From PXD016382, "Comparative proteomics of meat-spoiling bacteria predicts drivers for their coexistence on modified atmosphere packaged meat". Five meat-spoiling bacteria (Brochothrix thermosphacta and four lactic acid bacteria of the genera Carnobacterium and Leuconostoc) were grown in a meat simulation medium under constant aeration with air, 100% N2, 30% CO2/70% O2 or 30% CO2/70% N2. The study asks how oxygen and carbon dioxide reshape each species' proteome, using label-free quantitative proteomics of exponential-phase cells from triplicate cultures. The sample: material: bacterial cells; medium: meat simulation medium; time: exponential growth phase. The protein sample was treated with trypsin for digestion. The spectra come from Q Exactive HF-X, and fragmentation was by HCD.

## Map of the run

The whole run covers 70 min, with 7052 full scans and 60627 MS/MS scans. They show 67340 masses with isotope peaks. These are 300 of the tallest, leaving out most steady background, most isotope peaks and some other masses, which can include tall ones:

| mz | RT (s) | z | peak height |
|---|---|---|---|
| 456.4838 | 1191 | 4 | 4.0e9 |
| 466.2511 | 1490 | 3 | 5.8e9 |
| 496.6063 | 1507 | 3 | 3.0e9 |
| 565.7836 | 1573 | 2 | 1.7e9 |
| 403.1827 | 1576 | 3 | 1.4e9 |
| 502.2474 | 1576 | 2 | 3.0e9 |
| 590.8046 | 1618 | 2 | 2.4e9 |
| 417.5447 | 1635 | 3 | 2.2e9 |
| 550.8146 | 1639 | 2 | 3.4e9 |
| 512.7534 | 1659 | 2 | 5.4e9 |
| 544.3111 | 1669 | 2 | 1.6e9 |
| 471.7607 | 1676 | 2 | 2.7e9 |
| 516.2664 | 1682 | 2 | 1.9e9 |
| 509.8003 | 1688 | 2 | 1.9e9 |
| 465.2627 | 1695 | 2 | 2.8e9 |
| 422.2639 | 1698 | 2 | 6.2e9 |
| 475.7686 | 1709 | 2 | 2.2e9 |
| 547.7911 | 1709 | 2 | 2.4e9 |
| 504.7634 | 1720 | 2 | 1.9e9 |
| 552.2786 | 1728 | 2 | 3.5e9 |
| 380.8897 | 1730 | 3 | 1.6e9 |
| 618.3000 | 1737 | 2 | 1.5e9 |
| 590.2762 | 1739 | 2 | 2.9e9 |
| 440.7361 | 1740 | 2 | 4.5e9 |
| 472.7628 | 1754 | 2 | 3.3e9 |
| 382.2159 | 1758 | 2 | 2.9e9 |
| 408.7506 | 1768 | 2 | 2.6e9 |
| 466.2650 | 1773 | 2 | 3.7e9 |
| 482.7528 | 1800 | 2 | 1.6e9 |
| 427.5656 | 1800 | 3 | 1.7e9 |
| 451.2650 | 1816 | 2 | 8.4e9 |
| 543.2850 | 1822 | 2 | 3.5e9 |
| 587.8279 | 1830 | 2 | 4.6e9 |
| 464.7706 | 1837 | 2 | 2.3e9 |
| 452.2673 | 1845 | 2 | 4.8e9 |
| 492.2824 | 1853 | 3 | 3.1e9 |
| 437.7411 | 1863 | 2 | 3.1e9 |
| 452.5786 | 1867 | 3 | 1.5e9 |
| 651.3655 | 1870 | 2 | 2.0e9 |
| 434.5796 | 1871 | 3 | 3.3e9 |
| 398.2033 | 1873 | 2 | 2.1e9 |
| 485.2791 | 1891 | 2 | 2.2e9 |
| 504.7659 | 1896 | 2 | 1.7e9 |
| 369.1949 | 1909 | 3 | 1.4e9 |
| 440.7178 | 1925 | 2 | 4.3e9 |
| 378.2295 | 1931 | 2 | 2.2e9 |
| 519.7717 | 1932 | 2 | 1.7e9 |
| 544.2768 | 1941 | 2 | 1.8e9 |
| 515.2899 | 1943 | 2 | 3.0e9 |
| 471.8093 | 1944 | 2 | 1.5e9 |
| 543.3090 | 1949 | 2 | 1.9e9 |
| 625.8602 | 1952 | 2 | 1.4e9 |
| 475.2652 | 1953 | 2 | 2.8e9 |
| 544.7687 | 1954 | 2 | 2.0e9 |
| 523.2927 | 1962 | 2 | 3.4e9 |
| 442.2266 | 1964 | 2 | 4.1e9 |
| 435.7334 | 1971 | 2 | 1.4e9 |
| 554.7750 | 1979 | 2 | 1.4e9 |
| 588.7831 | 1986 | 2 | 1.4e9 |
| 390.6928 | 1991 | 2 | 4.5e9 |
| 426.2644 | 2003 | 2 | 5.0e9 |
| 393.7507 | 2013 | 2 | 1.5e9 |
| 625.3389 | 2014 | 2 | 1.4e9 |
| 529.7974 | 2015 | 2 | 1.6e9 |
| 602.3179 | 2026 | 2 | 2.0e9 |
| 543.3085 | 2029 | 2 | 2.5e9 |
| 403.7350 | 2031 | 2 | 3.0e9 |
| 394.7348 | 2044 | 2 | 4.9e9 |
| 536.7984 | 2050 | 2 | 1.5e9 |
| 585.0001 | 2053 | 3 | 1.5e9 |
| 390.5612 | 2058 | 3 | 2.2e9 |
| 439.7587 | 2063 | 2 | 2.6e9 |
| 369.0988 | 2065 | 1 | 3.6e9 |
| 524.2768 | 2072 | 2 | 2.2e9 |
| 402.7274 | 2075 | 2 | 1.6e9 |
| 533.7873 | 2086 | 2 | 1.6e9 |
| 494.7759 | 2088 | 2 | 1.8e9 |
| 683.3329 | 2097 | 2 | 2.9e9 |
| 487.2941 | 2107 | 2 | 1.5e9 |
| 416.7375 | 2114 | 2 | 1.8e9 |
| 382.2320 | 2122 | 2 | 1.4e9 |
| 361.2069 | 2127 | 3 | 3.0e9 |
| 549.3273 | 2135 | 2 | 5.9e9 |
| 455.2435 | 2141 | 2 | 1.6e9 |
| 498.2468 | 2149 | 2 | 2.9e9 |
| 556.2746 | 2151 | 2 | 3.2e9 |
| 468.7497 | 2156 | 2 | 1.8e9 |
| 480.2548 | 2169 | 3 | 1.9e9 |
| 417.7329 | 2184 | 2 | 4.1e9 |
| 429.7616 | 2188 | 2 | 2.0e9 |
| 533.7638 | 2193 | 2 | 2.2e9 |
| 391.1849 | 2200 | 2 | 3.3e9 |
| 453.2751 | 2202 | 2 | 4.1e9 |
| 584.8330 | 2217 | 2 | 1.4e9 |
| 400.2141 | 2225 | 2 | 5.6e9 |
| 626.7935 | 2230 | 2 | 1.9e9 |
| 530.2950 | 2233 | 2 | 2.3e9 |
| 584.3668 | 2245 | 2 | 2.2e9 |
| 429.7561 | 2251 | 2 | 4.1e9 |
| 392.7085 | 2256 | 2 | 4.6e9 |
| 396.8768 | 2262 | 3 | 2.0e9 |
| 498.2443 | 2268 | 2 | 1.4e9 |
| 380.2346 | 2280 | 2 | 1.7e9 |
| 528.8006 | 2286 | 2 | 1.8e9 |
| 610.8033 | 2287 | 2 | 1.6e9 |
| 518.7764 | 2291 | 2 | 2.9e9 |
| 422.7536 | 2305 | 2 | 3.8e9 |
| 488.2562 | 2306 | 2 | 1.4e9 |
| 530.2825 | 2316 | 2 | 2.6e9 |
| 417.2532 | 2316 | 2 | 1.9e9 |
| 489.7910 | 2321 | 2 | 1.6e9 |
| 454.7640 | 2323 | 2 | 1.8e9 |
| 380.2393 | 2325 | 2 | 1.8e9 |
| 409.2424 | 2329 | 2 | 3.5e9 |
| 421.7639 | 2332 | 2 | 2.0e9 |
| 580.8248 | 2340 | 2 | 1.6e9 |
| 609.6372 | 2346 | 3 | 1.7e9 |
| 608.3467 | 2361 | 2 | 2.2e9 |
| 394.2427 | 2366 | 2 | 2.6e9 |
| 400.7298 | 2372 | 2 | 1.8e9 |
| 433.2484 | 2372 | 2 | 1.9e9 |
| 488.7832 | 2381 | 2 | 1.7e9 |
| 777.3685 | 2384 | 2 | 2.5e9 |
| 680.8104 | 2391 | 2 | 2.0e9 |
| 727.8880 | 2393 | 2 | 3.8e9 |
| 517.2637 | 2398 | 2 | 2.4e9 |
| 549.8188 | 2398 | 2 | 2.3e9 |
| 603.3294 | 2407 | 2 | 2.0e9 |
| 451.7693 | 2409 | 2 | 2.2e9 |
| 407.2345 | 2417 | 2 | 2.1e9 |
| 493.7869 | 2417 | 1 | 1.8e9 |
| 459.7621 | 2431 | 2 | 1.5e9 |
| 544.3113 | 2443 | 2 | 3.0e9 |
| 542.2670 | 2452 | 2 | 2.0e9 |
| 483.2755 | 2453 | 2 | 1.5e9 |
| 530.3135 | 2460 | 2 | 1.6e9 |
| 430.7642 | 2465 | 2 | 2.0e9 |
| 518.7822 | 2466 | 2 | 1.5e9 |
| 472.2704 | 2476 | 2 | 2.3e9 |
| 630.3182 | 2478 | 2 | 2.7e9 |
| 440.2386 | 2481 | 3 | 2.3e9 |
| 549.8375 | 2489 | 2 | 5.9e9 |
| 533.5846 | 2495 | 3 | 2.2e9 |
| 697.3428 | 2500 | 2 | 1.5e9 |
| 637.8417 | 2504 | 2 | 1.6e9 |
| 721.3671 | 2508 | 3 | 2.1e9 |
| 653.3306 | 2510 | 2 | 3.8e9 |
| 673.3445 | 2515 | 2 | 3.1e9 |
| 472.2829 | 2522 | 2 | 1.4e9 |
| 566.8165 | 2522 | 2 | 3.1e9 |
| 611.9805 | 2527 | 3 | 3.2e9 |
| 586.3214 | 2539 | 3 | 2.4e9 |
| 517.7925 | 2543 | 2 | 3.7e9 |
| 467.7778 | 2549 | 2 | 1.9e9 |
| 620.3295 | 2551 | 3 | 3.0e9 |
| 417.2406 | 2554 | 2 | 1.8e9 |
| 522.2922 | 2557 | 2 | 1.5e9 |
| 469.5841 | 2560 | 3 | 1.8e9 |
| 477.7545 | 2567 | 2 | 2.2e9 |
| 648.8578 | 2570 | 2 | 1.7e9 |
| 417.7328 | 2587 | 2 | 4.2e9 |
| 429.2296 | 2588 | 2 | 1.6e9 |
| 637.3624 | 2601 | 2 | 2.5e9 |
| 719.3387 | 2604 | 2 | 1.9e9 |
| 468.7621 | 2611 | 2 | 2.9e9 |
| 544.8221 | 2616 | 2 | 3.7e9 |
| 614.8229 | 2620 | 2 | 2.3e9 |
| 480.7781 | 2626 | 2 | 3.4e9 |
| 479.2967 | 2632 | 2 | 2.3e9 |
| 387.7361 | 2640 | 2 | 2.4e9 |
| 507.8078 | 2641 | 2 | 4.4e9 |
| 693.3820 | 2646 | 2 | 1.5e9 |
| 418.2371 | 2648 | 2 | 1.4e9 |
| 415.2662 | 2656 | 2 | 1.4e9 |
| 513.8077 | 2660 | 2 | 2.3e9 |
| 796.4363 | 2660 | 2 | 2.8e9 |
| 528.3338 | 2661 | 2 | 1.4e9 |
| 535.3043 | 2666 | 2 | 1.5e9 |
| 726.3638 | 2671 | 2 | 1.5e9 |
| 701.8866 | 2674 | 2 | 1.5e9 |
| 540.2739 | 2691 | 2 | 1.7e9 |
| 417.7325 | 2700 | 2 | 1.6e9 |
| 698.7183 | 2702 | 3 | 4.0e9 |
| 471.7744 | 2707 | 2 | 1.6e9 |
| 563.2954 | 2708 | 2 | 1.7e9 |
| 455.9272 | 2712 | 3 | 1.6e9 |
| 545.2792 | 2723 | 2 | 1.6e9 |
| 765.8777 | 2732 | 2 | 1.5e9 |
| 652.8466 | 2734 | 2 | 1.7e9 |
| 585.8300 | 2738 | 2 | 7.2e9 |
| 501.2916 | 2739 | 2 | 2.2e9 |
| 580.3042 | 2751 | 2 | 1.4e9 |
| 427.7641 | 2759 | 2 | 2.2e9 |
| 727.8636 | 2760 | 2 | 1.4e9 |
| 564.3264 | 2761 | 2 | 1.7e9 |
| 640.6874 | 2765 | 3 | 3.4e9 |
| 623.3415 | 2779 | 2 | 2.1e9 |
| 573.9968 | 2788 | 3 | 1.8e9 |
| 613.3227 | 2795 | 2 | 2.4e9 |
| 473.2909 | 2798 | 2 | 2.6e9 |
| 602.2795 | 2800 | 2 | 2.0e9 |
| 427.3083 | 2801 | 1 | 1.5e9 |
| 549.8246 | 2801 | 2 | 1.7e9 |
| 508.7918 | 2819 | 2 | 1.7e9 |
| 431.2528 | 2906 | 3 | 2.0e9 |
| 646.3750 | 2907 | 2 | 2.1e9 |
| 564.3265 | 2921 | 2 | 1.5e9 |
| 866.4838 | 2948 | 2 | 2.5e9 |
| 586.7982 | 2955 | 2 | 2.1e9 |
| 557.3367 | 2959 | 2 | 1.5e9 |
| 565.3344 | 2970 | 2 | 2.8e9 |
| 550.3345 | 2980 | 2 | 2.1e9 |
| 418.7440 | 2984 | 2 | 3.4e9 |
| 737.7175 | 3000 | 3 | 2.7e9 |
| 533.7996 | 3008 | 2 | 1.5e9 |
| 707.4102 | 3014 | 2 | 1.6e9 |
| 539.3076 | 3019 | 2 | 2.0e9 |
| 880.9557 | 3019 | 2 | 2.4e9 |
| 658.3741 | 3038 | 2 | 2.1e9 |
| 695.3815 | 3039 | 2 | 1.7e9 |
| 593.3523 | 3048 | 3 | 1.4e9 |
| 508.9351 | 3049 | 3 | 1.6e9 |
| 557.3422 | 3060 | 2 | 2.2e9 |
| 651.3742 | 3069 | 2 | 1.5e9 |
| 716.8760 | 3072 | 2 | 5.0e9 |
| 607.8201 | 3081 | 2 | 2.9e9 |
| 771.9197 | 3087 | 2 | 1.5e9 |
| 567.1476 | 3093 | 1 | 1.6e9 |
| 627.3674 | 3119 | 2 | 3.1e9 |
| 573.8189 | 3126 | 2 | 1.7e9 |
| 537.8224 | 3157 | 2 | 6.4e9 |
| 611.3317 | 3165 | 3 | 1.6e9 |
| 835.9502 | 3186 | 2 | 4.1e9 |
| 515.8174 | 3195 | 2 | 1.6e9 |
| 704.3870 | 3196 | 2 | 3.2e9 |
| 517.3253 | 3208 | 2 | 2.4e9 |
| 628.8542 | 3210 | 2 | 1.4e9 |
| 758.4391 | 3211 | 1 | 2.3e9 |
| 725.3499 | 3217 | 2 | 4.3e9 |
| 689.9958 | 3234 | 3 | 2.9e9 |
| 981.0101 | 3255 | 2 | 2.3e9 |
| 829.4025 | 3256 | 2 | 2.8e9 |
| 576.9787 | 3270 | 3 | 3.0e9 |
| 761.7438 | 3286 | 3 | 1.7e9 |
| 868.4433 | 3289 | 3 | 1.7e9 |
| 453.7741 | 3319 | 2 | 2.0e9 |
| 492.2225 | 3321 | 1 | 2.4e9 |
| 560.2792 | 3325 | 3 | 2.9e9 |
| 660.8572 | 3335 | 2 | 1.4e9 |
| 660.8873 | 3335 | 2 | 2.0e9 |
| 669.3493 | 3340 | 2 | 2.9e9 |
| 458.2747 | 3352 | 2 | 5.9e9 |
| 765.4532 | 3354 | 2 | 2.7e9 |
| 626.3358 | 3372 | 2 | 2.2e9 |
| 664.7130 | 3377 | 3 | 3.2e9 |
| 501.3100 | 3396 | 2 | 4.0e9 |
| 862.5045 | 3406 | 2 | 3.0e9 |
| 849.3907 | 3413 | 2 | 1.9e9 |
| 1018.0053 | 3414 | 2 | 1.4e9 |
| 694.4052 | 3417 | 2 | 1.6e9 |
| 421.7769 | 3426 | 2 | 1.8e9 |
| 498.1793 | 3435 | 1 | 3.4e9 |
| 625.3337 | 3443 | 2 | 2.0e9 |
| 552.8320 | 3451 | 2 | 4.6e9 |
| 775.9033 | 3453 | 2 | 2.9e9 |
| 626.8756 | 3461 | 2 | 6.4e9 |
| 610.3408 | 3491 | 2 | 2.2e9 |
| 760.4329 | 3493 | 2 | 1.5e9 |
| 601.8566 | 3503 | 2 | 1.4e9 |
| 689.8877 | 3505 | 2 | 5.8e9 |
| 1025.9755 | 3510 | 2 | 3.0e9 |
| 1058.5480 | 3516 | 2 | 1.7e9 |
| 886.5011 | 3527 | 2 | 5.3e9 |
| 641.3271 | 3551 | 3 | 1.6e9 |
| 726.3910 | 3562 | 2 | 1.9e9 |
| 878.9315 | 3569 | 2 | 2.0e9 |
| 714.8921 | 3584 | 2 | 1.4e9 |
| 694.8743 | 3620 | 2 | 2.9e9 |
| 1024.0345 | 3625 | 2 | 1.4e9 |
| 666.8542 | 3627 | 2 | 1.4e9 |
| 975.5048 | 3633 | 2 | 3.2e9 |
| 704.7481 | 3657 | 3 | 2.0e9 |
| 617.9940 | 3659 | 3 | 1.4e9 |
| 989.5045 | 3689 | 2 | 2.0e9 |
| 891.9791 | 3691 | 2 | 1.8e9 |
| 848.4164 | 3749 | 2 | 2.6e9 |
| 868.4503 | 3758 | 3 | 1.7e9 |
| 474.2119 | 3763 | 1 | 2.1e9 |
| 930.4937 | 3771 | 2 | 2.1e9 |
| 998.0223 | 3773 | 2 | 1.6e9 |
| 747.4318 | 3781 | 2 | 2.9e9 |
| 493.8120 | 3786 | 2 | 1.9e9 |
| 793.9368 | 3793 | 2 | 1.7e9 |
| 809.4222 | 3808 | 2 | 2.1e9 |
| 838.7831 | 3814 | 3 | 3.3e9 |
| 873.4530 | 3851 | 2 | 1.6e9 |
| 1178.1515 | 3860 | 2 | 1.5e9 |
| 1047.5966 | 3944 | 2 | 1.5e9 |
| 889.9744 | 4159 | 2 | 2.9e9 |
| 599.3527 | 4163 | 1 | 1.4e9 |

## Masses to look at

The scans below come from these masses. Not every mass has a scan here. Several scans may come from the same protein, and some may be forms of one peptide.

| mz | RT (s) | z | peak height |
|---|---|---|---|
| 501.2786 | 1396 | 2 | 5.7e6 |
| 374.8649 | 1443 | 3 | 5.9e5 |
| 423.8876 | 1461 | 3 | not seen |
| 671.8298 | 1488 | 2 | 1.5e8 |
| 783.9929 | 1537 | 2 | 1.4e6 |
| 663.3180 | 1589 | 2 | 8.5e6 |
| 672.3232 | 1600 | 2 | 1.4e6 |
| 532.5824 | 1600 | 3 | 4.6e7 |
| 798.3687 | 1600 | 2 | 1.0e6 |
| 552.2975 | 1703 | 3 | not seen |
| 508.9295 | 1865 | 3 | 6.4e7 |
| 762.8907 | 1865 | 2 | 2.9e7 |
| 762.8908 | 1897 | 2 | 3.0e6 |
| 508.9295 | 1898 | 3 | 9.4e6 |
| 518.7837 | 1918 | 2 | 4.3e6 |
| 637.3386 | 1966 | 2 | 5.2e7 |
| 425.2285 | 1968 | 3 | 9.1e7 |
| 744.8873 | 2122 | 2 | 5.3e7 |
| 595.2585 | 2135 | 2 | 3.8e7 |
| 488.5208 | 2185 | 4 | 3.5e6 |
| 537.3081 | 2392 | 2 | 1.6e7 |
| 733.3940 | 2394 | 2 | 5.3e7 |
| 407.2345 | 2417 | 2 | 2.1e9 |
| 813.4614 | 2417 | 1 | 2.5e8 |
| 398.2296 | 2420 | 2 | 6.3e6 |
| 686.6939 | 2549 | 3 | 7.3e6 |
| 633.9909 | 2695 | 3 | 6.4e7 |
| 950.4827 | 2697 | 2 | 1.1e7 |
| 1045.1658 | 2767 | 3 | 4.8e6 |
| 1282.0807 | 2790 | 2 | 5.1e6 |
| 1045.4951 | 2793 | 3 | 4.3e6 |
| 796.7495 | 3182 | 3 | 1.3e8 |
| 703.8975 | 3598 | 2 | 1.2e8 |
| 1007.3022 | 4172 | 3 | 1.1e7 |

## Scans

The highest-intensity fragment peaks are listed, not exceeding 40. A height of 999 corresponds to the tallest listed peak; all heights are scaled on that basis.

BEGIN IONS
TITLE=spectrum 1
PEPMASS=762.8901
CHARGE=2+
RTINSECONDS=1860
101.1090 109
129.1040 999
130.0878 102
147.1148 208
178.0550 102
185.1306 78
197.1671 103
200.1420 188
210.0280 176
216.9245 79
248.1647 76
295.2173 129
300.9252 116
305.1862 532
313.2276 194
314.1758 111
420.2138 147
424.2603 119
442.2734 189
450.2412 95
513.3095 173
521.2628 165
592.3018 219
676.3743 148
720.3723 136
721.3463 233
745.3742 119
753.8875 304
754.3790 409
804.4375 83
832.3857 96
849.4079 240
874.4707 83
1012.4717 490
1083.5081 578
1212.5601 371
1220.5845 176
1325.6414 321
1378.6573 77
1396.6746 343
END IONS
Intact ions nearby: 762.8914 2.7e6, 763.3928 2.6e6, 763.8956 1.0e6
Ions assigned: 129.1040: y1-18, 1083.5081: y10, 305.1862: y3, 1012.4717: y9, 754.3790: precursor-17(2+), 1212.5601: y11, 1396.6746: y13, 1325.6414: y12, 753.8875: precursor-18(2+), 849.4079: y8, 721.3463: y7, 592.3018: y6, 147.1148: y1, 313.2276: b3, 442.2734: b4, 200.1420: b2, 1220.5845: b11, 513.3095: b5, 521.2628: y5, 676.3743: b6, 420.2138: y4, 295.2173: b3-18, 424.2603: b4-18, 314.1758: int. ALE, 101.1090: a1, 130.0878: y1-17, 832.3857: y8-17, 804.4375: b7, 185.1306: int. AL, 1378.6573: b13, 248.1647: y2
ID: KALEAYQEATDGTK (confidence 99%)

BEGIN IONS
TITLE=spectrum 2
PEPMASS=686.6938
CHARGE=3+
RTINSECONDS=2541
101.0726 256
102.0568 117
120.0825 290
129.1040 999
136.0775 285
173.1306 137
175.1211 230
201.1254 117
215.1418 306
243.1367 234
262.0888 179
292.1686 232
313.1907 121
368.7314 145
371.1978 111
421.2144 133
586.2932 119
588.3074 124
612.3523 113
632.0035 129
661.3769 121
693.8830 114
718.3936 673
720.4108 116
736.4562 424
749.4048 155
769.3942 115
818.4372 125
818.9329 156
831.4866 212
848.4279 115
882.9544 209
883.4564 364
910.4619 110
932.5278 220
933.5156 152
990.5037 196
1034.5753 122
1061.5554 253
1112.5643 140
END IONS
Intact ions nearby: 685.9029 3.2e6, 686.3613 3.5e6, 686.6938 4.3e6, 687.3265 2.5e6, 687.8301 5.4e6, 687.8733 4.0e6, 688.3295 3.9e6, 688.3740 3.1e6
Ions assigned: 718.3936: y6, 883.4564: y15(2+) isotope, 120.0825: imm. F, 136.0775: imm. Y, 101.0726: imm. Q, 292.1686: b2, 175.1211: y1, 932.5278: y8, 831.4866: y7, 882.9544: y15(2+), 818.9329: y14(2+) isotope, 421.2144: b3, 818.4372: y14(2+), 661.3769: y5, 102.0568: imm. E, 848.4279: b7
ID: YKEVQEAFETLGTEQKR as its M+2 isotope (confidence 90%)

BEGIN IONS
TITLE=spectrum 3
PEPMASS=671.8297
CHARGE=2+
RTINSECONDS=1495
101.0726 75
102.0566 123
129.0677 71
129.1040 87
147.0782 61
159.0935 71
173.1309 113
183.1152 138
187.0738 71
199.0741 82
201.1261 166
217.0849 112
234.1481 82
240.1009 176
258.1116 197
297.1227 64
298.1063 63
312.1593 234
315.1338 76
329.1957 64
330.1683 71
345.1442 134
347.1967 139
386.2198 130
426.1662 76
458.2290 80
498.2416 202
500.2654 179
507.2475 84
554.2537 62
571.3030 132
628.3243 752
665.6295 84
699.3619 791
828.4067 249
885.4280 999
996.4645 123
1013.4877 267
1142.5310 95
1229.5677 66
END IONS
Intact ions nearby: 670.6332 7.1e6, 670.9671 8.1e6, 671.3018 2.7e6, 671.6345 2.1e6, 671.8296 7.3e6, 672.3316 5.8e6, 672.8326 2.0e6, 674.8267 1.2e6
Ions assigned: 885.4280: y10, 699.3619: y8, 628.3243: y7, 1013.4877: y11, 828.4067: y9, 312.1593: b3-18, 498.2416: y11-18(2+), 258.1116: int. EQ, 500.2654: y5, 240.1009: int. EQ-18, 201.1261: b2, 183.1152: b2-18, 345.1442: int. SEQ, 571.3030: y6, 386.2198: y4, 102.0566: imm. E, 996.4645: y11-17, 173.1309: a2, 217.0849: int. SE, 1142.5310: y12, 507.2475: y11(2+), 199.0741: int. SE-18, 458.2290: b4, 315.1338: int. EQG, 101.0726: imm. Q, 330.1683: b3, 129.0677: int. AG, 187.0738: int. GE, 1229.5677: y13, 329.1957: y3, 297.1227: int. EQG-18
ID: LSEQGEAGANGGPR (confidence 99%)

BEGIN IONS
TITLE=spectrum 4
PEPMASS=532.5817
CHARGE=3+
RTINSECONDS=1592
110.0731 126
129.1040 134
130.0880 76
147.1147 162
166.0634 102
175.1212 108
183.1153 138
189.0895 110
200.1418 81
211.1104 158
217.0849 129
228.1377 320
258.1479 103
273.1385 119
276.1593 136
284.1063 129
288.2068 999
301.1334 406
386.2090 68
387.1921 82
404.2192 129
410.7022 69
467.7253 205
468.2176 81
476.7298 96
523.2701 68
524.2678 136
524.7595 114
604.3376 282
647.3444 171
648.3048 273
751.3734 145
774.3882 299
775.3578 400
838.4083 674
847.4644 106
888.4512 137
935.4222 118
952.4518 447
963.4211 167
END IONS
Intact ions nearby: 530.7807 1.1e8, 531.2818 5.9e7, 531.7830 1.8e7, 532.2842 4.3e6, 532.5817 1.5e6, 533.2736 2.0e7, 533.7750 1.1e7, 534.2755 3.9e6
Ions assigned: 301.1334: b2, 648.3048: y12(2+), 147.1147: y1, 276.1593: y2, 129.1040: y1-18, 110.0731: imm. H, 273.1385: a2, 258.1479: y2-18, 387.1921: y3-18, 130.0880: y1-17
ID: YHPDLNHDAGAEEK (confidence 60%)

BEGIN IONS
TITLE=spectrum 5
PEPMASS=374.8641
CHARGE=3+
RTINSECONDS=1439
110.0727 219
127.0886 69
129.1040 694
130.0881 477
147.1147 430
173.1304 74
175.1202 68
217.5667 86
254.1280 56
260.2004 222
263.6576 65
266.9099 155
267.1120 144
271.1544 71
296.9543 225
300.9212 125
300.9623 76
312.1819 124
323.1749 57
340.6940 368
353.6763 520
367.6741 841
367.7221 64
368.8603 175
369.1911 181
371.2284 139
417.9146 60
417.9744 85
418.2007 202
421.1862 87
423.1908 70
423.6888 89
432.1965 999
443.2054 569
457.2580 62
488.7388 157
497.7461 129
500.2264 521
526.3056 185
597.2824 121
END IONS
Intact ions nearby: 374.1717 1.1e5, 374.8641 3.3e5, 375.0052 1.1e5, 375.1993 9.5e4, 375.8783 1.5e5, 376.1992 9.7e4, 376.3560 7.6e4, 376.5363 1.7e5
Ions assigned: 432.1965: b8(2+), 367.6741: b7(2+), 129.1040: y1-18, 443.2054: b4, 500.2264: b5, 130.0881: y1-17, 147.1147: y1, 340.6940: y6(2+), 260.2004: y2, 110.0727: imm. H, 526.3056: y4, 369.1911: precursor-17(3+), 368.8603: precursor-18(3+), 488.7388: b9(2+), 267.1120: int. HE, 312.1819: y5(2+), 597.2824: b6, 421.1862: int. GPHE, 271.1544: b2, 423.1908: b8-18(2+), 263.6576: y4(2+), 254.1280: b2-17
ID: NRGDGPHEIK (confidence 99%)

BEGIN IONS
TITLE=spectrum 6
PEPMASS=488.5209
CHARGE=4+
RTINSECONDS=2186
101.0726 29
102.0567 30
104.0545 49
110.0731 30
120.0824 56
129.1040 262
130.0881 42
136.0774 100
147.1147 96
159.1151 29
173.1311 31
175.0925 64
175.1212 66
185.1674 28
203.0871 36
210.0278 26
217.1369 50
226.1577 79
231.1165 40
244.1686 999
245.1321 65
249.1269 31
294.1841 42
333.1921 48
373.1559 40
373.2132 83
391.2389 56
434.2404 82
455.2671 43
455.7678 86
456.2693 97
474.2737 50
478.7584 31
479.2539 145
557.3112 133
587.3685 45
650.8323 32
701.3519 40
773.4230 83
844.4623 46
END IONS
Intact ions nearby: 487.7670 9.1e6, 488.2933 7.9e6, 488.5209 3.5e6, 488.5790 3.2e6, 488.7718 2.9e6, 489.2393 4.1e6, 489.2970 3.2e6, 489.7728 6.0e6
Ions assigned: 434.2404: y4, 175.1212: y1, 333.1921: y3, 110.0731: imm. H, 159.1151: a2
ID: SVHGDVNLKIPAGTQTGTR (confidence 25%)

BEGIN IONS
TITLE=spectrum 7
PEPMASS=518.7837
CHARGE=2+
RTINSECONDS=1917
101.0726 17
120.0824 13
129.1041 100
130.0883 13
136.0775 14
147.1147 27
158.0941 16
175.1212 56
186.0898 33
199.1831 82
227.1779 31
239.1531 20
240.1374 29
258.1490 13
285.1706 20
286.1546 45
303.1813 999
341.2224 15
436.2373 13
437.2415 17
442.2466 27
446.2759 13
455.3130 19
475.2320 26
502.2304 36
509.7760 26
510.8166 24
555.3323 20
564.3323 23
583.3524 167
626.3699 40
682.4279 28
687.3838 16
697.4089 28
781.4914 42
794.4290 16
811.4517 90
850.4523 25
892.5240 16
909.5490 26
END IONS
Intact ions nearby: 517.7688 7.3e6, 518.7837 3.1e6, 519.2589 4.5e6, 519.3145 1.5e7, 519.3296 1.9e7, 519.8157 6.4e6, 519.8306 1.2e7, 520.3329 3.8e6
Ions assigned: 175.1212: y1, 509.7760: precursor-18(2+), 564.3323: y4, 158.0941: y1-17, 120.0824: imm. F, 436.2373: y3
ID: EETIKFNR (confidence 90%)

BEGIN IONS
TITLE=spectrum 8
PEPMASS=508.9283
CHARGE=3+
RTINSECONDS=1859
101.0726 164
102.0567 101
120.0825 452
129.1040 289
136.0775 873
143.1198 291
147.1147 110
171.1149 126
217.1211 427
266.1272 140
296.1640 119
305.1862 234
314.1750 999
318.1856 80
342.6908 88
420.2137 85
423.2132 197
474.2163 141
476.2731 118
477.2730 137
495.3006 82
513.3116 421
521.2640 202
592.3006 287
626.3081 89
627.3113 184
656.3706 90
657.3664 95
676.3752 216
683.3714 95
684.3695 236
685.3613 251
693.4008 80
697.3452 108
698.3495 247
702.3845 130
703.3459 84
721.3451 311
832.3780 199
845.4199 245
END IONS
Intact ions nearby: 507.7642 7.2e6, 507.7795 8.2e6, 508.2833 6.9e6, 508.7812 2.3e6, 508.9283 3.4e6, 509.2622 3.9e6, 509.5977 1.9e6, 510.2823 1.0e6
The same neutral mass as scan 1, at another charge and at about the same time. Shared peaks include scan 1's b5, b6, y1, y3, y4, y5, y6 and y7.
Ions assigned: 314.1750: int. ALE, 136.0775: imm. Y, 513.3116: b5, 721.3451: y7, 129.1040: y1-18, 592.3006: y6, 305.1862: y3, 676.3752: b6, 521.2640: y5, 832.3780: y8-17, 101.0726: imm. Q, 296.1640: int. ALE-18, 147.1147: y1, 102.0567: imm. E, 420.2137: y4, 495.3006: b5-18
ID: KALEAYQEATDGTK (confidence 99%)

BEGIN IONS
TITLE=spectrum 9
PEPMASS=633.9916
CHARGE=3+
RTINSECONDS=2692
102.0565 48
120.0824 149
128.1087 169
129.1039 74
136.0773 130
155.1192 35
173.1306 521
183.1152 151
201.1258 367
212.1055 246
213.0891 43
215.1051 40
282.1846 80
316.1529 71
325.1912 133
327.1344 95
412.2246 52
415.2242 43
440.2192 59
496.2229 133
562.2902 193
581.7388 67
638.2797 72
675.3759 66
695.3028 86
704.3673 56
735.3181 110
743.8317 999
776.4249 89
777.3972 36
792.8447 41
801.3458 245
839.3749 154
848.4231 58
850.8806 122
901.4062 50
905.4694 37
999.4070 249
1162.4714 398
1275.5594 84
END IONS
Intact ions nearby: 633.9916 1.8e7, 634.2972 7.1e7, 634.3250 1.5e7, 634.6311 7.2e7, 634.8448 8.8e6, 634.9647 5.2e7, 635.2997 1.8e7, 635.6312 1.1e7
Ions assigned: 562.2902: y5, 120.0824: imm. F, 136.0773: imm. Y, 776.4249: y7, 129.1039: y1-18, 675.3759: y6, 848.4231: b7, 102.0565: imm. E, 905.4694: y8
ID: YKEVQEAFETLGTEQK (confidence 90%)

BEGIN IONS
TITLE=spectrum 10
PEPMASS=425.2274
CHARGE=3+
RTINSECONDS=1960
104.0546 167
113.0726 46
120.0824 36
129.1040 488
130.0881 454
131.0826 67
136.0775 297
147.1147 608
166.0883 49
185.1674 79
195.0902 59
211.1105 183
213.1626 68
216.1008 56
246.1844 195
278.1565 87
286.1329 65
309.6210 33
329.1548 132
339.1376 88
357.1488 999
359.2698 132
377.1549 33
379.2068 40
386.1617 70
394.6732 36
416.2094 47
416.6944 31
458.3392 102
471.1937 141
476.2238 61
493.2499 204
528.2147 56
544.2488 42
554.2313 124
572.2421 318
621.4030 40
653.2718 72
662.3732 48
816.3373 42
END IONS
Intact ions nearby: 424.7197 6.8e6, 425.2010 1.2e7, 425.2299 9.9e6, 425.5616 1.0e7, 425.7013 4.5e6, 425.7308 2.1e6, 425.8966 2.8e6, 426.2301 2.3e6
Ions assigned: 147.1147: y1, 129.1040: y1-18, 130.0881: y1-17, 136.0775: imm. Y, 246.1844: y2, 359.2698: y3, 458.3392: y4, 653.2718: b7, 131.0826: a2, 216.1008: b3, 816.3373: b8, 621.4030: y5
ID: GTGHGDQYVIVK (confidence 99%)

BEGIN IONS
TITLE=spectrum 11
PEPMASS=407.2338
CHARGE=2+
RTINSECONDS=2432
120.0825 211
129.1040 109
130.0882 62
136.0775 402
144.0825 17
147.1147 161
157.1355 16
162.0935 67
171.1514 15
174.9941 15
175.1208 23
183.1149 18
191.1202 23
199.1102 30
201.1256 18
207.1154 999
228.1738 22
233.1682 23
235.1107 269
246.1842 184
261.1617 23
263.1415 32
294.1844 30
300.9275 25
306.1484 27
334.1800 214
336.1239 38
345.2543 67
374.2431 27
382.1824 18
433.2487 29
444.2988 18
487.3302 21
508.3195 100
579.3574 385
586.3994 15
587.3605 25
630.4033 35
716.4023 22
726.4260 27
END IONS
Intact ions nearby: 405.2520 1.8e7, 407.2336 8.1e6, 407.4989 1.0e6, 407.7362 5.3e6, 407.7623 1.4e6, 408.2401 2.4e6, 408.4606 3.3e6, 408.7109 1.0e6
Ions assigned: 207.1154: a2, 136.0775: imm. Y, 579.3574: y5, 235.1107: b2, 334.1800: int. AYV, 120.0825: imm. F, 246.1842: y2, 147.1147: y1, 129.1040: y1-18, 508.3195: y4, 345.2543: y3, 130.0882: y1-17, 263.1415: int. YV, 433.2487: int. AYVV, 726.4260: y6, 306.1484: b3, 228.1738: y2-18, 382.1824: int. FAY
ID: SFAYVVK (confidence 99%)

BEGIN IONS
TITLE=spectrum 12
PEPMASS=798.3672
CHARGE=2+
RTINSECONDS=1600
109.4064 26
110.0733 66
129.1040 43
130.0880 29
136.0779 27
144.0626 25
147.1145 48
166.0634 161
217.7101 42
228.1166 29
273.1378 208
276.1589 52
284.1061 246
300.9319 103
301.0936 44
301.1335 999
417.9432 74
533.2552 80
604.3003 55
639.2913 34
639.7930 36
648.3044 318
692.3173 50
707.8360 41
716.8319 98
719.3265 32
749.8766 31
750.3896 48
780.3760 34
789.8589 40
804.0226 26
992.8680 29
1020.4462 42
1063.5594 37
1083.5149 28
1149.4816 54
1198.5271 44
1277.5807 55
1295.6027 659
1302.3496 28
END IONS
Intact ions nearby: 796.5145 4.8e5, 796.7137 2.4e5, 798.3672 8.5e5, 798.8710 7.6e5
Ions assigned: 301.1335: b2, 1295.6027: y12, 648.3044: y12(2+), 273.1378: a2, 716.8319: y13(2+), 533.2552: y5, 110.0733: imm. H, 604.3003: y6, 1277.5807: y12-18, 276.1589: y2, 147.1145: y1, 129.1040: y1-18, 707.8360: y13-18(2+), 789.8589: precursor-17(2+), 639.7930: y12-17(2+), 639.2913: y12-18(2+), 719.3265: y7, 130.0880: y1-17, 1083.5149: y10, 136.0779: imm. Y
ID: YHPDLNHDAGAEEK (confidence 99%)

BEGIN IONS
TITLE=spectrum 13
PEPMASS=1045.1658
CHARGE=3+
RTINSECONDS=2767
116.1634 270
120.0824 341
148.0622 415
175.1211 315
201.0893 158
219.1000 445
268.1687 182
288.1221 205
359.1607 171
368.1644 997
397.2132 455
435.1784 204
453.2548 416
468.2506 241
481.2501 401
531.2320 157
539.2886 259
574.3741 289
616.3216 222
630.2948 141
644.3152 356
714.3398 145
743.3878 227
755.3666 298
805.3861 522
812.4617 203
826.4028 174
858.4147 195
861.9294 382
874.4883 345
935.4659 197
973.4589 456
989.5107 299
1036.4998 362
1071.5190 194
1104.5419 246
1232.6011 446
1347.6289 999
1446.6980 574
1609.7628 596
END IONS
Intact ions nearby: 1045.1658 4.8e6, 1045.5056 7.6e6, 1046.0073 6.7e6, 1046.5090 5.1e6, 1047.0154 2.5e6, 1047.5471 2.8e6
Ions assigned: 973.4589: y10, 219.1000: y2, 148.0622: y1, 435.1784: y4, 812.4617: b7, 201.0893: y2-18, 714.3398: b13(2+)
ID: ALQEKLEEENGGEATTTEEVPVAEAATDAE as its M+2 isotope (confidence 55%)

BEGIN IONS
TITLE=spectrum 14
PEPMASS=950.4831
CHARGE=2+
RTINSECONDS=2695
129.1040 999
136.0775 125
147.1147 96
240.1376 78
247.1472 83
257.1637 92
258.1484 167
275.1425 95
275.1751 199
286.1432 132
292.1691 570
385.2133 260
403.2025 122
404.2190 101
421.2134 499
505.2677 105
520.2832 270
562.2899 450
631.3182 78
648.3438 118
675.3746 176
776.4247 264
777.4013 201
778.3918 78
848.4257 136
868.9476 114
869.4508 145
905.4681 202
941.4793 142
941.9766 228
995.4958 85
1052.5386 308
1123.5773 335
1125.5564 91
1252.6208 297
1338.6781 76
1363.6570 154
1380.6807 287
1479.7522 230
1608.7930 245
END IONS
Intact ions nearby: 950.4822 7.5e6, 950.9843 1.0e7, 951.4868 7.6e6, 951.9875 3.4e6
Same neutral mass as scan 9, at another charge and at about the same time. Shared peaks include scan 9's b7, y5, y6, y7 and y8.
Ions assigned: 129.1040: y1-18, 292.1691: b2, 421.2134: b3, 562.2899: y5, 1123.5773: y10, 1052.5386: y9, 1252.6208: y11, 1380.6807: y12, 520.2832: b4, 776.4247: y7, 1608.7930: y14, 1479.7522: y13, 941.9766: precursor-17(2+), 905.4681: y8, 275.1751: y2, 675.3746: y6, 258.1484: y2-17, 1363.6570: y12-17, 869.4508: y15(2+) isotope, 941.4793: precursor-18(2+), 848.4257: b7, 136.0775: imm. Y, 403.2025: b3-18, 648.3438: b5, 868.9476: y15(2+), 505.2677: y4, 404.2190: y3, 147.1147: y1, 275.1425: b2-17, 257.1637: y2-18, 995.4958: b8, 631.3182: b5-17, 1338.6781: b11
ID: YKEVQEAFETLGTEQK (confidence 99%)

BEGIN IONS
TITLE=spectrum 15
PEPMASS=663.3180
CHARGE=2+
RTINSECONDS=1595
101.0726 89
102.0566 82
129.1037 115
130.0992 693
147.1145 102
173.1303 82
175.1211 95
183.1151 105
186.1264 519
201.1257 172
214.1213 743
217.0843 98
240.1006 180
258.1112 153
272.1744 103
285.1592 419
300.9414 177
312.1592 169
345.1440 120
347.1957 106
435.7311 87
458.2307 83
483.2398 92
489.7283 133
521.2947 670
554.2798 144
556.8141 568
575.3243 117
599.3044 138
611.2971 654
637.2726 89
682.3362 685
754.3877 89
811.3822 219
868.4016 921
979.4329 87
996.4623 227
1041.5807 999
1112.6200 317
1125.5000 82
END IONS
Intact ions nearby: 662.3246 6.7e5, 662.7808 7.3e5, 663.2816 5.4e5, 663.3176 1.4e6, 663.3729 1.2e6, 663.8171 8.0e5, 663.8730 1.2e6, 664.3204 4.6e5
Relative to scan 3, this peptide measures about 17.02 Da lighter. Recurring here: that scan's b2 and b4. Shifted by that mass: scan 3's y5 to 483.2398, y6 to 554.2798, y7 to 611.2971, y8 to 682.3362, y9 to 811.3822.
Ions assigned: 868.4016: y10, 682.3362: y8, 611.2971: y7, 996.4623: y11, 811.3822: y9, 240.1006: int. GEA-18, 201.1257: b2, 312.1592: b3-18, 258.1112: int. GEA, 554.2798: y6, 489.7283: y11-18(2+), 345.1440: int. SEQ, 183.1151: b2-18, 272.1744: y2, 175.1211: y1, 483.2398: y5, 101.0726: imm. Q, 979.4329: y11-17, 458.2307: b4, 173.1303: a2, 1125.5000: y12, 102.0566: imm. E
ID: LSEQGEAGAN[Ammonia-loss]GGPR (confidence 55%)

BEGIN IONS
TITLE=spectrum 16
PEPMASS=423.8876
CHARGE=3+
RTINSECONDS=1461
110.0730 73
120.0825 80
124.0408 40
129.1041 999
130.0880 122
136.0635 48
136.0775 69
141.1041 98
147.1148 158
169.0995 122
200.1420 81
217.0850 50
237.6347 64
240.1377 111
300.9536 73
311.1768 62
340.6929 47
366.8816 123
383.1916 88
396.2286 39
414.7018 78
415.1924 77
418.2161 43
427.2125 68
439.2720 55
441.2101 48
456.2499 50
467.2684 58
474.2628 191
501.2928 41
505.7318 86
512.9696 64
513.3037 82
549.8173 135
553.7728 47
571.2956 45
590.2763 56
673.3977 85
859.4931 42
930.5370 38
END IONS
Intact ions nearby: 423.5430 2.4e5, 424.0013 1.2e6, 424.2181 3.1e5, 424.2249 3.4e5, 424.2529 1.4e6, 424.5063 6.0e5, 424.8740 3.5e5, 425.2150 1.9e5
Against scan 5, this peptide measures about 147.07 Da heavier. The peaks in common include that scan's y1 and y6(2+). Shifted by that mass, divided by the ion's charge: scan 5's b4 to 590.2763 (b5 here), b7(2+) to 441.2101 (b8(2+) here), b8(2+) to 505.7318 (b9(2+) here).
Ions assigned: 129.1041: y1-18, 147.1148: y1, 130.0880: y1-17, 505.7318: b9(2+), 120.0825: imm. F, 110.0730: imm. H, 590.2763: b5, 441.2101: b8(2+), 340.6929: y6(2+), 418.2161: precursor-17(3+)
ID: FNRGDGPHEIK (confidence 99%)

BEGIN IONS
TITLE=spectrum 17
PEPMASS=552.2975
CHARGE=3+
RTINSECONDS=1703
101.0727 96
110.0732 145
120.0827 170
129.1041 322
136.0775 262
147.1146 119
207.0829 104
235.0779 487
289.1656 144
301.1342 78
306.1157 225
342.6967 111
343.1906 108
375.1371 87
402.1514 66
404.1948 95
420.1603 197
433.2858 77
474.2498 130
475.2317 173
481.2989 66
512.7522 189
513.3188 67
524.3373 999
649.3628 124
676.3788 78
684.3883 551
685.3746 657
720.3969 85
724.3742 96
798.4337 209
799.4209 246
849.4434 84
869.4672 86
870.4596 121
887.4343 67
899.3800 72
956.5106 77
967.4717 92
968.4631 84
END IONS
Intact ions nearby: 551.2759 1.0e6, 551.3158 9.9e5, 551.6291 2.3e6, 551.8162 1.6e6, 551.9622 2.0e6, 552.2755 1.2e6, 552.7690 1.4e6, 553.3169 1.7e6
Ions assigned: 129.1041: y1-18, 136.0775: imm. Y, 649.3628: y6, 147.1146: y1, 101.0727: imm. Q, 720.3969: y7, 849.4434: y8, 676.3788: b6, 433.2858: y4, 513.3188: b5
ID: KALEAYQEATDGTKK as its M+2 isotope (confidence 90%)

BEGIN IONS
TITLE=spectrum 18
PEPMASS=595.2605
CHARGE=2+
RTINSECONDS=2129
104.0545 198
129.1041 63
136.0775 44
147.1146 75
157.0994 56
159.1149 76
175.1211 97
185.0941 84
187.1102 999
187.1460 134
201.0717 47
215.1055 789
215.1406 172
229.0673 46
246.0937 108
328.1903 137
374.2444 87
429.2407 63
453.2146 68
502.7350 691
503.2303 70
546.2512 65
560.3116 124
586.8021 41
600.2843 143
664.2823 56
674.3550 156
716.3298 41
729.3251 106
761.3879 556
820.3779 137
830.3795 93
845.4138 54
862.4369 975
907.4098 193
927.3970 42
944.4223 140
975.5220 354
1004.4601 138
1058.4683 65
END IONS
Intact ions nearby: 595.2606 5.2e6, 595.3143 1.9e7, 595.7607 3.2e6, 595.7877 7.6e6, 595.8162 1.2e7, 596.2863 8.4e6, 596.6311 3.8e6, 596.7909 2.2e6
Ions assigned: 104.0545: imm. M, 600.2843: y4, 944.4223: y7, 246.0937: b2, 729.3251: y5, 175.1211: y1, 830.3795: y6, 453.2146: y3, 1058.4683: y8, 229.0673: b2-17, 136.0775: imm. Y, 927.3970: y7-17
ID: MNNTEFYDR (confidence 99%)

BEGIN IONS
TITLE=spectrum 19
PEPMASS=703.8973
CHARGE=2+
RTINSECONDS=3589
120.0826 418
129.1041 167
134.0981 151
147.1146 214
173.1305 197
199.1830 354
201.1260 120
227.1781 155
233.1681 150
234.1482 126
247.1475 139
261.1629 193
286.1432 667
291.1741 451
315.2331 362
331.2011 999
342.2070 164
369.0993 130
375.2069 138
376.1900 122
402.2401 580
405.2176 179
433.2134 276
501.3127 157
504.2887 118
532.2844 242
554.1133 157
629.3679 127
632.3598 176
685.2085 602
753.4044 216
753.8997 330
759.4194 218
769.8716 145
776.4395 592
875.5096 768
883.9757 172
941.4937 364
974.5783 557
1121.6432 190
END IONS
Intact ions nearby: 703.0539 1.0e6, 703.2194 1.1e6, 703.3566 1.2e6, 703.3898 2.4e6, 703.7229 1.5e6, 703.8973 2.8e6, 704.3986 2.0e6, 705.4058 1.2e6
Ions assigned: 331.2011: y3, 875.5096: y8, 286.1432: b3, 776.4395: y7, 402.2401: y4, 974.5783: y9, 120.0826: imm. F, 433.2134: b4, 532.2844: b5, 759.4194: y7-17, 147.1146: y1, 261.1629: int. LF, 1121.6432: y10, 405.2176: a4, 129.1041: y1-18, 501.3127: y5, 233.1681: int. LF-28, 247.1475: int. FV, 375.2069: int. VFQ, 629.3679: y6, 234.1482: y2, 376.1900: int. DLF, 504.2887: a5
ID: GDLFVVFQVAPSK (confidence 99%)

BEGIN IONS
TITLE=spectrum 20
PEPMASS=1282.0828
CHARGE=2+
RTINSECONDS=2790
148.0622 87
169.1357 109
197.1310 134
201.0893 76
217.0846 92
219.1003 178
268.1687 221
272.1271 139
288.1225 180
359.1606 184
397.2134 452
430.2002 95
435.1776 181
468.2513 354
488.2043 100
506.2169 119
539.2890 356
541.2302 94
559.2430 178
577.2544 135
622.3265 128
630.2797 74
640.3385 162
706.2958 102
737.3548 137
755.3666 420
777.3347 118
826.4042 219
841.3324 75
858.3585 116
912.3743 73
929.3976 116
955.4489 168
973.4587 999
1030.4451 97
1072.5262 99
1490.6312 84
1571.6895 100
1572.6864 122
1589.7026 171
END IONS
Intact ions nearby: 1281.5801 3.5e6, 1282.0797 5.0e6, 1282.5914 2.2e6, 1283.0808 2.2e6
Ions assigned: 973.4587: y10, 397.2134: int. PVAE, 539.2890: int. PVAEAA, 468.2513: int. PVAEA, 268.1687: int. PVA, 359.1606: int. GEAT, 435.1776: y4, 288.1225: int. ATD, 559.2430: y6-18, 219.1003: y2, 1589.7026: b15, 955.4489: y10-18, 272.1271: int. AEA, 577.2544: y6, 197.1310: int. VP, 1572.6864: b15-17, 506.2169: y5, 777.3347: y8, 858.3585: b8, 929.3976: b9, 169.1357: int. VP-28, 706.2958: y7, 488.2043: y5-18, 1571.6895: b15-18, 1072.5262: y11, 1030.4451: b10, 217.0846: int. TD, 148.0622: y1, 1490.6312: b14, 201.0893: y2-18, 841.3324: b8-17, 912.3743: b9-17
ID: LEEENGGEATTTEEVPVAEAATDAE as its M+1 isotope (confidence 99%)

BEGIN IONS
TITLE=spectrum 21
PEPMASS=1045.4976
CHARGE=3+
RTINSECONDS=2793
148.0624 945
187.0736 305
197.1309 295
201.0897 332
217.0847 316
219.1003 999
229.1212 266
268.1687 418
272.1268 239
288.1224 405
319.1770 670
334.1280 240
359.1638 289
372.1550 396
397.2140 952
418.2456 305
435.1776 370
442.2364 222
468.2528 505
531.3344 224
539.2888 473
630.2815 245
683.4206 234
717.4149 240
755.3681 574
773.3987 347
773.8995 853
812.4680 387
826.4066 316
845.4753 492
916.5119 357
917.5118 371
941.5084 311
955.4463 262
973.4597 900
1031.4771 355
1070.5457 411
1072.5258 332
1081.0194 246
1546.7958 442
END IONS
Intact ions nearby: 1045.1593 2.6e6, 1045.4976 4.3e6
Ions assigned: 219.1003: y2, 397.2140: int. PVAE, 148.0624: y1, 973.4597: y10, 468.2528: int. PVAEA, 539.2888: int. PVAEAA, 268.1687: int. PVA, 1070.5457: b9, 288.1224: int. ATD, 812.4680: b7, 435.1776: y4, 201.0897: y2-18, 1072.5258: y11, 941.5084: b8, 359.1638: int. GEAT, 955.4463: y10-18, 334.1280: y3, 272.1268: int. AEA, 683.4206: b6, 442.2364: b4
ID: ALQEKLEEEN[Deamidated]GGEATTTEEVPVAEAATDAE as its M+2 isotope (confidence 55%) or ALQEKLEEENGGEATTTEEVPVAEAATDAE as its M+3 isotope (confidence 35%)

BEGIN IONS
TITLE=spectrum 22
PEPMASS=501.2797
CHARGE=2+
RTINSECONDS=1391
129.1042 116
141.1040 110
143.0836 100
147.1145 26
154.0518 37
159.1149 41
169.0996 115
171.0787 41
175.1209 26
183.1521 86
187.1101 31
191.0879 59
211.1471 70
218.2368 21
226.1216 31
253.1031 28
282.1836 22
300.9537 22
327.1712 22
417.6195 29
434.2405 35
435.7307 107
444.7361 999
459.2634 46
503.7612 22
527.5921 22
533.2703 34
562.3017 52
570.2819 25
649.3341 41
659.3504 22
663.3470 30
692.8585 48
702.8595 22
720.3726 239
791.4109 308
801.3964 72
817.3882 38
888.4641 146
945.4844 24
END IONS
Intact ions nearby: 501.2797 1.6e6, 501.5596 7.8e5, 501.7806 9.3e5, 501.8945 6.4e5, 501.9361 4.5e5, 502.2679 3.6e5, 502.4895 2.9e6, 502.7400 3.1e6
Ions assigned: 444.7361: y9(2+), 791.4109: y8, 720.3726: y7, 888.4641: y9, 169.0996: int. PA, 141.1040: int. PA-28, 435.7307: y9-18(2+), 183.1521: a2, 211.1471: b2, 562.3017: y5, 434.2405: y4, 226.1216: int. PAG, 663.3470: y6, 175.1209: y1, 282.1836: b3, 327.1712: int. PAGT
ID: IPAGTQTGTR (confidence 99%)

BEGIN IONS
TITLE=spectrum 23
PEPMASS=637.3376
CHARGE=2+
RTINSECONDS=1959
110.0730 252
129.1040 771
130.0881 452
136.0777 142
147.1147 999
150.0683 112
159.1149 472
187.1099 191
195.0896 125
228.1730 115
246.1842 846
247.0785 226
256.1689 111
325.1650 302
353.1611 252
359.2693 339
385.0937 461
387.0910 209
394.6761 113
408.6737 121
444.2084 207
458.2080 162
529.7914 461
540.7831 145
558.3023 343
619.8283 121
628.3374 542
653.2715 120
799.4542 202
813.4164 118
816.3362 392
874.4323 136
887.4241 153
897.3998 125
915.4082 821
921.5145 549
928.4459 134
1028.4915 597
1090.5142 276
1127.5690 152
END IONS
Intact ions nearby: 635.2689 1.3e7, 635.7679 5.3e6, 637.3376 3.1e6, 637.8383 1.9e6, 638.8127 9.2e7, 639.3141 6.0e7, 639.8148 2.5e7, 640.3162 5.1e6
The same neutral mass as scan 10, at another charge and at about the same time. Shared peaks include that scan's b7, b8, y1, y2 and y3.
Ions assigned: 147.1147: y1, 246.1842: y2, 915.4082: b9, 129.1040: y1-18, 1028.4915: b10, 921.5145: y8, 628.3374: precursor-18(2+), 529.7914: y9(2+), 130.0881: y1-17, 816.3362: b8, 558.3023: y10(2+), 359.2693: y3, 325.1650: a4, 110.0730: imm. H, 353.1611: b4, 458.2080: b9(2+), 1127.5690: b11, 136.0777: imm. Y, 195.0896: int. GH, 897.3998: b9-18, 408.6737: b8(2+), 653.2715: b7, 228.1730: y2-18
ID: GTGHGDQYVIVK (confidence 99%)

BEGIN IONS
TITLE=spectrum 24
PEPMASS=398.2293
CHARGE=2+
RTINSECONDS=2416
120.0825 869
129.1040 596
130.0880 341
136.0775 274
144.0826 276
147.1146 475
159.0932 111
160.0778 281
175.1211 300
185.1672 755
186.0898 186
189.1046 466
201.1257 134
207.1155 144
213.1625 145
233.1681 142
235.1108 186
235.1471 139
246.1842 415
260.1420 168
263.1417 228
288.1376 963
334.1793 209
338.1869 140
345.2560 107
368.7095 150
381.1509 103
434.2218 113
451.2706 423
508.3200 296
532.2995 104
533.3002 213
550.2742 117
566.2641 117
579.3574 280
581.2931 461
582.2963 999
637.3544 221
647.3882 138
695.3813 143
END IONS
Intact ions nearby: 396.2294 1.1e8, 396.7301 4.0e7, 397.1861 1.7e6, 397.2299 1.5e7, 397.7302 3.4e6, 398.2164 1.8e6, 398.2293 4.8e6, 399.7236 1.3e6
Relative to scan 11, the neutral mass is about 18.01 Da lighter. Shared peaks include that scan's y1, y2, y3, y4 and y5. Shifted by that mass: scan 11's b3 to 288.1376.
Ions assigned: 288.1376: b3, 120.0825: imm. F, 129.1040: y1-18, 147.1146: y1, 189.1046: a2, 246.1842: y2, 130.0880: y1-17, 508.3200: y4, 579.3574: y5, 136.0775: imm. Y, 334.1793: int. AYV, 260.1420: a3, 550.2742: b5, 345.2560: y3
ID: S[Dehydrated]FAYVVK (confidence 85%)

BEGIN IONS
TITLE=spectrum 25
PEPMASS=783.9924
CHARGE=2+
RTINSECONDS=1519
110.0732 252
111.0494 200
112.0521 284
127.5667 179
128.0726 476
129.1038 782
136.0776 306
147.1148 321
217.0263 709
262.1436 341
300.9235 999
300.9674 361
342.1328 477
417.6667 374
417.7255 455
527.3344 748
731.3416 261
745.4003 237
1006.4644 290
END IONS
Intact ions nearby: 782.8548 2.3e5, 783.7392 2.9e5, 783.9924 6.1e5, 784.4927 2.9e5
Ions assigned: none made
ID: unknown

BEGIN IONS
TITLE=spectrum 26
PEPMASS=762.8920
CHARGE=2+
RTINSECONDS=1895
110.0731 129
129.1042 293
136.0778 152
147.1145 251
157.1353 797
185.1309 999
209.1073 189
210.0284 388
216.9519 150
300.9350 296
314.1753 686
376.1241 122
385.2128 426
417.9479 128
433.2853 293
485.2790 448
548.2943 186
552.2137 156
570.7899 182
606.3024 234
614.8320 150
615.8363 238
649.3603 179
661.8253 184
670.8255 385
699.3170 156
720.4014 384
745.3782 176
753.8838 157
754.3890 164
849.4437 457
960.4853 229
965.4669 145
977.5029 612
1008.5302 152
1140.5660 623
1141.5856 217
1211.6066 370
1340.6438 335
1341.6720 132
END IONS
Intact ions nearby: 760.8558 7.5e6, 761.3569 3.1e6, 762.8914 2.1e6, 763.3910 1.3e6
Ions assigned: 185.1309: b2, 157.1353: a2, 314.1753: b3, 1140.5660: y10, 977.5029: y9, 849.4437: y8, 385.2128: b4, 670.8255: y12(2+), 720.4014: y7, 1211.6066: y11, 1340.6438: y12, 129.1042: y1-18, 433.2853: y4, 147.1145: y1, 606.3024: y11(2+), 960.4853: y9-17, 661.8253: y12-18(2+), 570.7899: y10(2+), 649.3603: y6, 754.3890: precursor-18(2+) isotope, 753.8838: precursor-18(2+), 136.0778: imm. Y
ID: ALEAYQEATDGTKK (confidence 99%)

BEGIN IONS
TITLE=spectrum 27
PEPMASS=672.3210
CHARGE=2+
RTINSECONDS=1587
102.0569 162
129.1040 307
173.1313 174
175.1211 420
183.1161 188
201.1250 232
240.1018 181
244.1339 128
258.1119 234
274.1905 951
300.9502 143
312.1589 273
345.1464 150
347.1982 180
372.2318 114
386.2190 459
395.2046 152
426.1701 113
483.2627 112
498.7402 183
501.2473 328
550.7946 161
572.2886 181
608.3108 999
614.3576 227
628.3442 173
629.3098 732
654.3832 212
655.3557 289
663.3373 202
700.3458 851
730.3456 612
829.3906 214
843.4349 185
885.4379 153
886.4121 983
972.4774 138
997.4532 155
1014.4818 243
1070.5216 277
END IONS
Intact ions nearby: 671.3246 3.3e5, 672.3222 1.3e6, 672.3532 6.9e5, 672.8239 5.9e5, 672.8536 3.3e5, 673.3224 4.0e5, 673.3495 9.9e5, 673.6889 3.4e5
Against scan 3, this peptide measures about 0.98 Da heavier. Recurring here: scan 3's b2 and y4. Shifted by that mass: that scan's y5 to 501.2473, y6 to 572.2886, y7 to 629.3098, y8 to 700.3458, y9 to 829.3906.
Ions assigned: 886.4121: y10, 700.3458: y8, 629.3098: y7, 386.2190: y4, 175.1211: y1, 501.2473: y5, 312.1589: b3-18, 1014.4818: y11, 258.1119: int. EQ, 201.1250: b2, 829.3906: y9, 183.1161: b2-18, 240.1018: int. EQ-18, 572.2886: y6, 173.1313: a2, 102.0569: imm. E, 997.4532: y11-17, 345.1464: int. SEQ
ID: LSEQGEAGAN[Deamidated]GGPR (confidence 99%)

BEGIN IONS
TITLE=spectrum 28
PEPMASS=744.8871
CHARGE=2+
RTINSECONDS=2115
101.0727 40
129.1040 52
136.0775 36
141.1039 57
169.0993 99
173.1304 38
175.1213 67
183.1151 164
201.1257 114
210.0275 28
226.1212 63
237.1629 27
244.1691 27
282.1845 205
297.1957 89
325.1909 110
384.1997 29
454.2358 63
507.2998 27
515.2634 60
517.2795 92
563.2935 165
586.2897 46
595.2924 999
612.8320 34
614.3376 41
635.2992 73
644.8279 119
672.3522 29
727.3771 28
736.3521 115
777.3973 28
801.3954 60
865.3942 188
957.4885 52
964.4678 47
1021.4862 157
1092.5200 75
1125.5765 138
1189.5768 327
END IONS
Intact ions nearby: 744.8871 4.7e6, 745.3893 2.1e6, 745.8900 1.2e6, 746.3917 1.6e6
Ions assigned: 595.2924: y11(2+), 1189.5768: y11, 282.1845: b3-18, 865.3942: y7, 563.2935: y11-64(2+), 183.1151: b2-18, 1021.4862: y9, 1125.5765: y11-64, 644.8279: y12(2+), 736.3521: y6, 201.1257: b2, 325.1909: int. VPAG, 169.0993: int. PA, 1092.5200: y10, 635.2992: y5, 175.1213: y1, 226.1212: int. PAG, 454.2358: int. PAGVE, 801.3954: y7-64, 141.1039: int. PA-28, 957.4885: y9-64, 964.4678: y8, 586.2897: y11-18(2+), 101.0727: imm. Q, 173.1304: a2, 612.8320: y12-64(2+), 672.3522: y6-64, 507.2998: b6-18
ID: VTVPAGVETGQQM[Oxidation]R (confidence 99%)

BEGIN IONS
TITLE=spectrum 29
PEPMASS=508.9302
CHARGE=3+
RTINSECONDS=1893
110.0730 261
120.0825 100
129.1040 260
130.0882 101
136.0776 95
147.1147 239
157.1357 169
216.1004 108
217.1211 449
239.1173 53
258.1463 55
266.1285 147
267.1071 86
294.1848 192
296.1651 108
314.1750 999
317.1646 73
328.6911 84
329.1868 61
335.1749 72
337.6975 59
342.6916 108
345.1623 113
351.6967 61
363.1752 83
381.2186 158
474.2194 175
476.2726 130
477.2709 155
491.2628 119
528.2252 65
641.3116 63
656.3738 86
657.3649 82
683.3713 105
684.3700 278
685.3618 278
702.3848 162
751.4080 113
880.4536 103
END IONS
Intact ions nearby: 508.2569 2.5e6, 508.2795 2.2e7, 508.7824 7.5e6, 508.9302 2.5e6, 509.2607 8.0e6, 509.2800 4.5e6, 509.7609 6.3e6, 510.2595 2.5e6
Ions assigned: 314.1750: b3, 129.1040: y1-18, 147.1147: y1, 157.1357: a2, 702.3848: y7-18, 296.1651: b3-18, 130.0882: y1-17, 136.0776: imm. Y, 351.6967: y7-18(2+)
ID: ALEAYQEATDGTKK (confidence 60%)

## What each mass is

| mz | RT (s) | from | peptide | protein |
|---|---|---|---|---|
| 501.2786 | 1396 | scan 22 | IPAGTQTGTR | DnaJ domain-containing protein (A0AB35FXD7) |
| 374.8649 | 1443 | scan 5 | NRGDGPHEIK | DnaJ domain-containing protein (A0AB35FXD7) |
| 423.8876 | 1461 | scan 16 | FNRGDGPHEIK | DnaJ domain-containing protein (A0AB35FXD7) |
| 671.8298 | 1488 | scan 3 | LSEQGEAGANGGPR | DnaJ domain-containing protein (A0AB35FXD7) |
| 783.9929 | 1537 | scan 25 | unlabelled | - |
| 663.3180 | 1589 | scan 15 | LSEQGEAGAN[Ammonia-loss]GGPR (uncertain) | DnaJ domain-containing protein (A0AB35FXD7), if the peptide is right |
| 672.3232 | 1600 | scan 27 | LSEQGEAGAN[Deamidated]GGPR | DnaJ domain-containing protein (A0AB35FXD7) |
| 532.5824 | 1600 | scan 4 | YHPDLNHDAGAEEK (uncertain) | DnaJ domain-containing protein (A0AB35FXD7), if the peptide is right |
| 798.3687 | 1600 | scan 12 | YHPDLNHDAGAEEK | DnaJ domain-containing protein (A0AB35FXD7) |
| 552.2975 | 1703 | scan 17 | KALEAYQEATDGTKK as its M+2 isotope | DnaJ domain-containing protein (A0AB35FXD7) |
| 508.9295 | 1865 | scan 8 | KALEAYQEATDGTK | DnaJ domain-containing protein (A0AB35FXD7) |
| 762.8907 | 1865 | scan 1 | KALEAYQEATDGTK | DnaJ domain-containing protein (A0AB35FXD7) |
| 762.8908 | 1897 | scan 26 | ALEAYQEATDGTKK | DnaJ domain-containing protein (A0AB35FXD7) |
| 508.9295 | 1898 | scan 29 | ALEAYQEATDGTKK (uncertain) | DnaJ domain-containing protein (A0AB35FXD7), if the peptide is right |
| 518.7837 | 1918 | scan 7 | EETIKFNR | DnaJ domain-containing protein (A0AB35FXD7) |
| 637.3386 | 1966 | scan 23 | GTGHGDQYVIVK | DnaJ domain-containing protein (A0AB35FXD7) |
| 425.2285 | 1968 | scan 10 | GTGHGDQYVIVK | DnaJ domain-containing protein (A0AB35FXD7) |
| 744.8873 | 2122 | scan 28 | VTVPAGVETGQQM[Oxidation]R | DnaJ domain-containing protein (A0AB35FXD7) |
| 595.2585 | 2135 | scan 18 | MNNTEFYDR | DnaJ domain-containing protein (A0AB35FXD7) |
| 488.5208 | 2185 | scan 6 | SVHGDVNLKIPAGTQTGTR (only a guess) | DnaJ domain-containing protein (A0AB35FXD7), if the peptide is right |
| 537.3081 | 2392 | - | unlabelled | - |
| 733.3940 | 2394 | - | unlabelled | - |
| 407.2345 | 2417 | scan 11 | SFAYVVK | rplJ |
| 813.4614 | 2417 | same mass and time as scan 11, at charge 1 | SFAYVVK | rplJ |
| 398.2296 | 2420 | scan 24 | S[Dehydrated]FAYVVK | rplJ |
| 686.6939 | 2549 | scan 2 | YKEVQEAFETLGTEQKR as its M+2 isotope | DnaJ domain-containing protein (A0AB35FXD7) |
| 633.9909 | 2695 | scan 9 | YKEVQEAFETLGTEQK | DnaJ domain-containing protein (A0AB35FXD7) |
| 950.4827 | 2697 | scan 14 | YKEVQEAFETLGTEQK | DnaJ domain-containing protein (A0AB35FXD7) |
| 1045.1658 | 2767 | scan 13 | ALQEKLEEENGGEATTTEEVPVAEAATDAE as its M+2 isotope (uncertain) | rplJ, if the peptide is right |
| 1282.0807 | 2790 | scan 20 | LEEENGGEATTTEEVPVAEAATDAE as its M+1 isotope | rplJ |
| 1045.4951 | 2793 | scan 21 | ALQEKLEEEN[Deamidated]GGEATTTEEVPVAEAATDAE as its M+2 isotope (uncertain) | rplJ |
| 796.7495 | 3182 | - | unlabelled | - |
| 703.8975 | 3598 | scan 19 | GDLFVVFQVAPSK | DnaJ domain-containing protein (A0AB35FXD7) |
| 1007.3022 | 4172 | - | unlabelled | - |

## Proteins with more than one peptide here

- Scans 1, 2, 3, 5, 7, 8, 9, 10, 12, 14, 16, 17, 18, 19, 22, 23, 26, 27 and 28: 15 peptides of DnaJ domain-containing protein (KII88_00835, A0AB35FXD7). These scans cover residues 1-9, 32-62, 137-193, 233-242, 255-266 and 279-293 of its 300 residues. Scans 4, 6, 15 and 29 may belong here too.
- Scans 11, 20, 21 and 24: 3 peptides of Large ribosomal subunit protein uL10 (rplJ, A0AB35G161). These scans cover residues 150-186 of its 186 residues. Scan 13 may belong here too.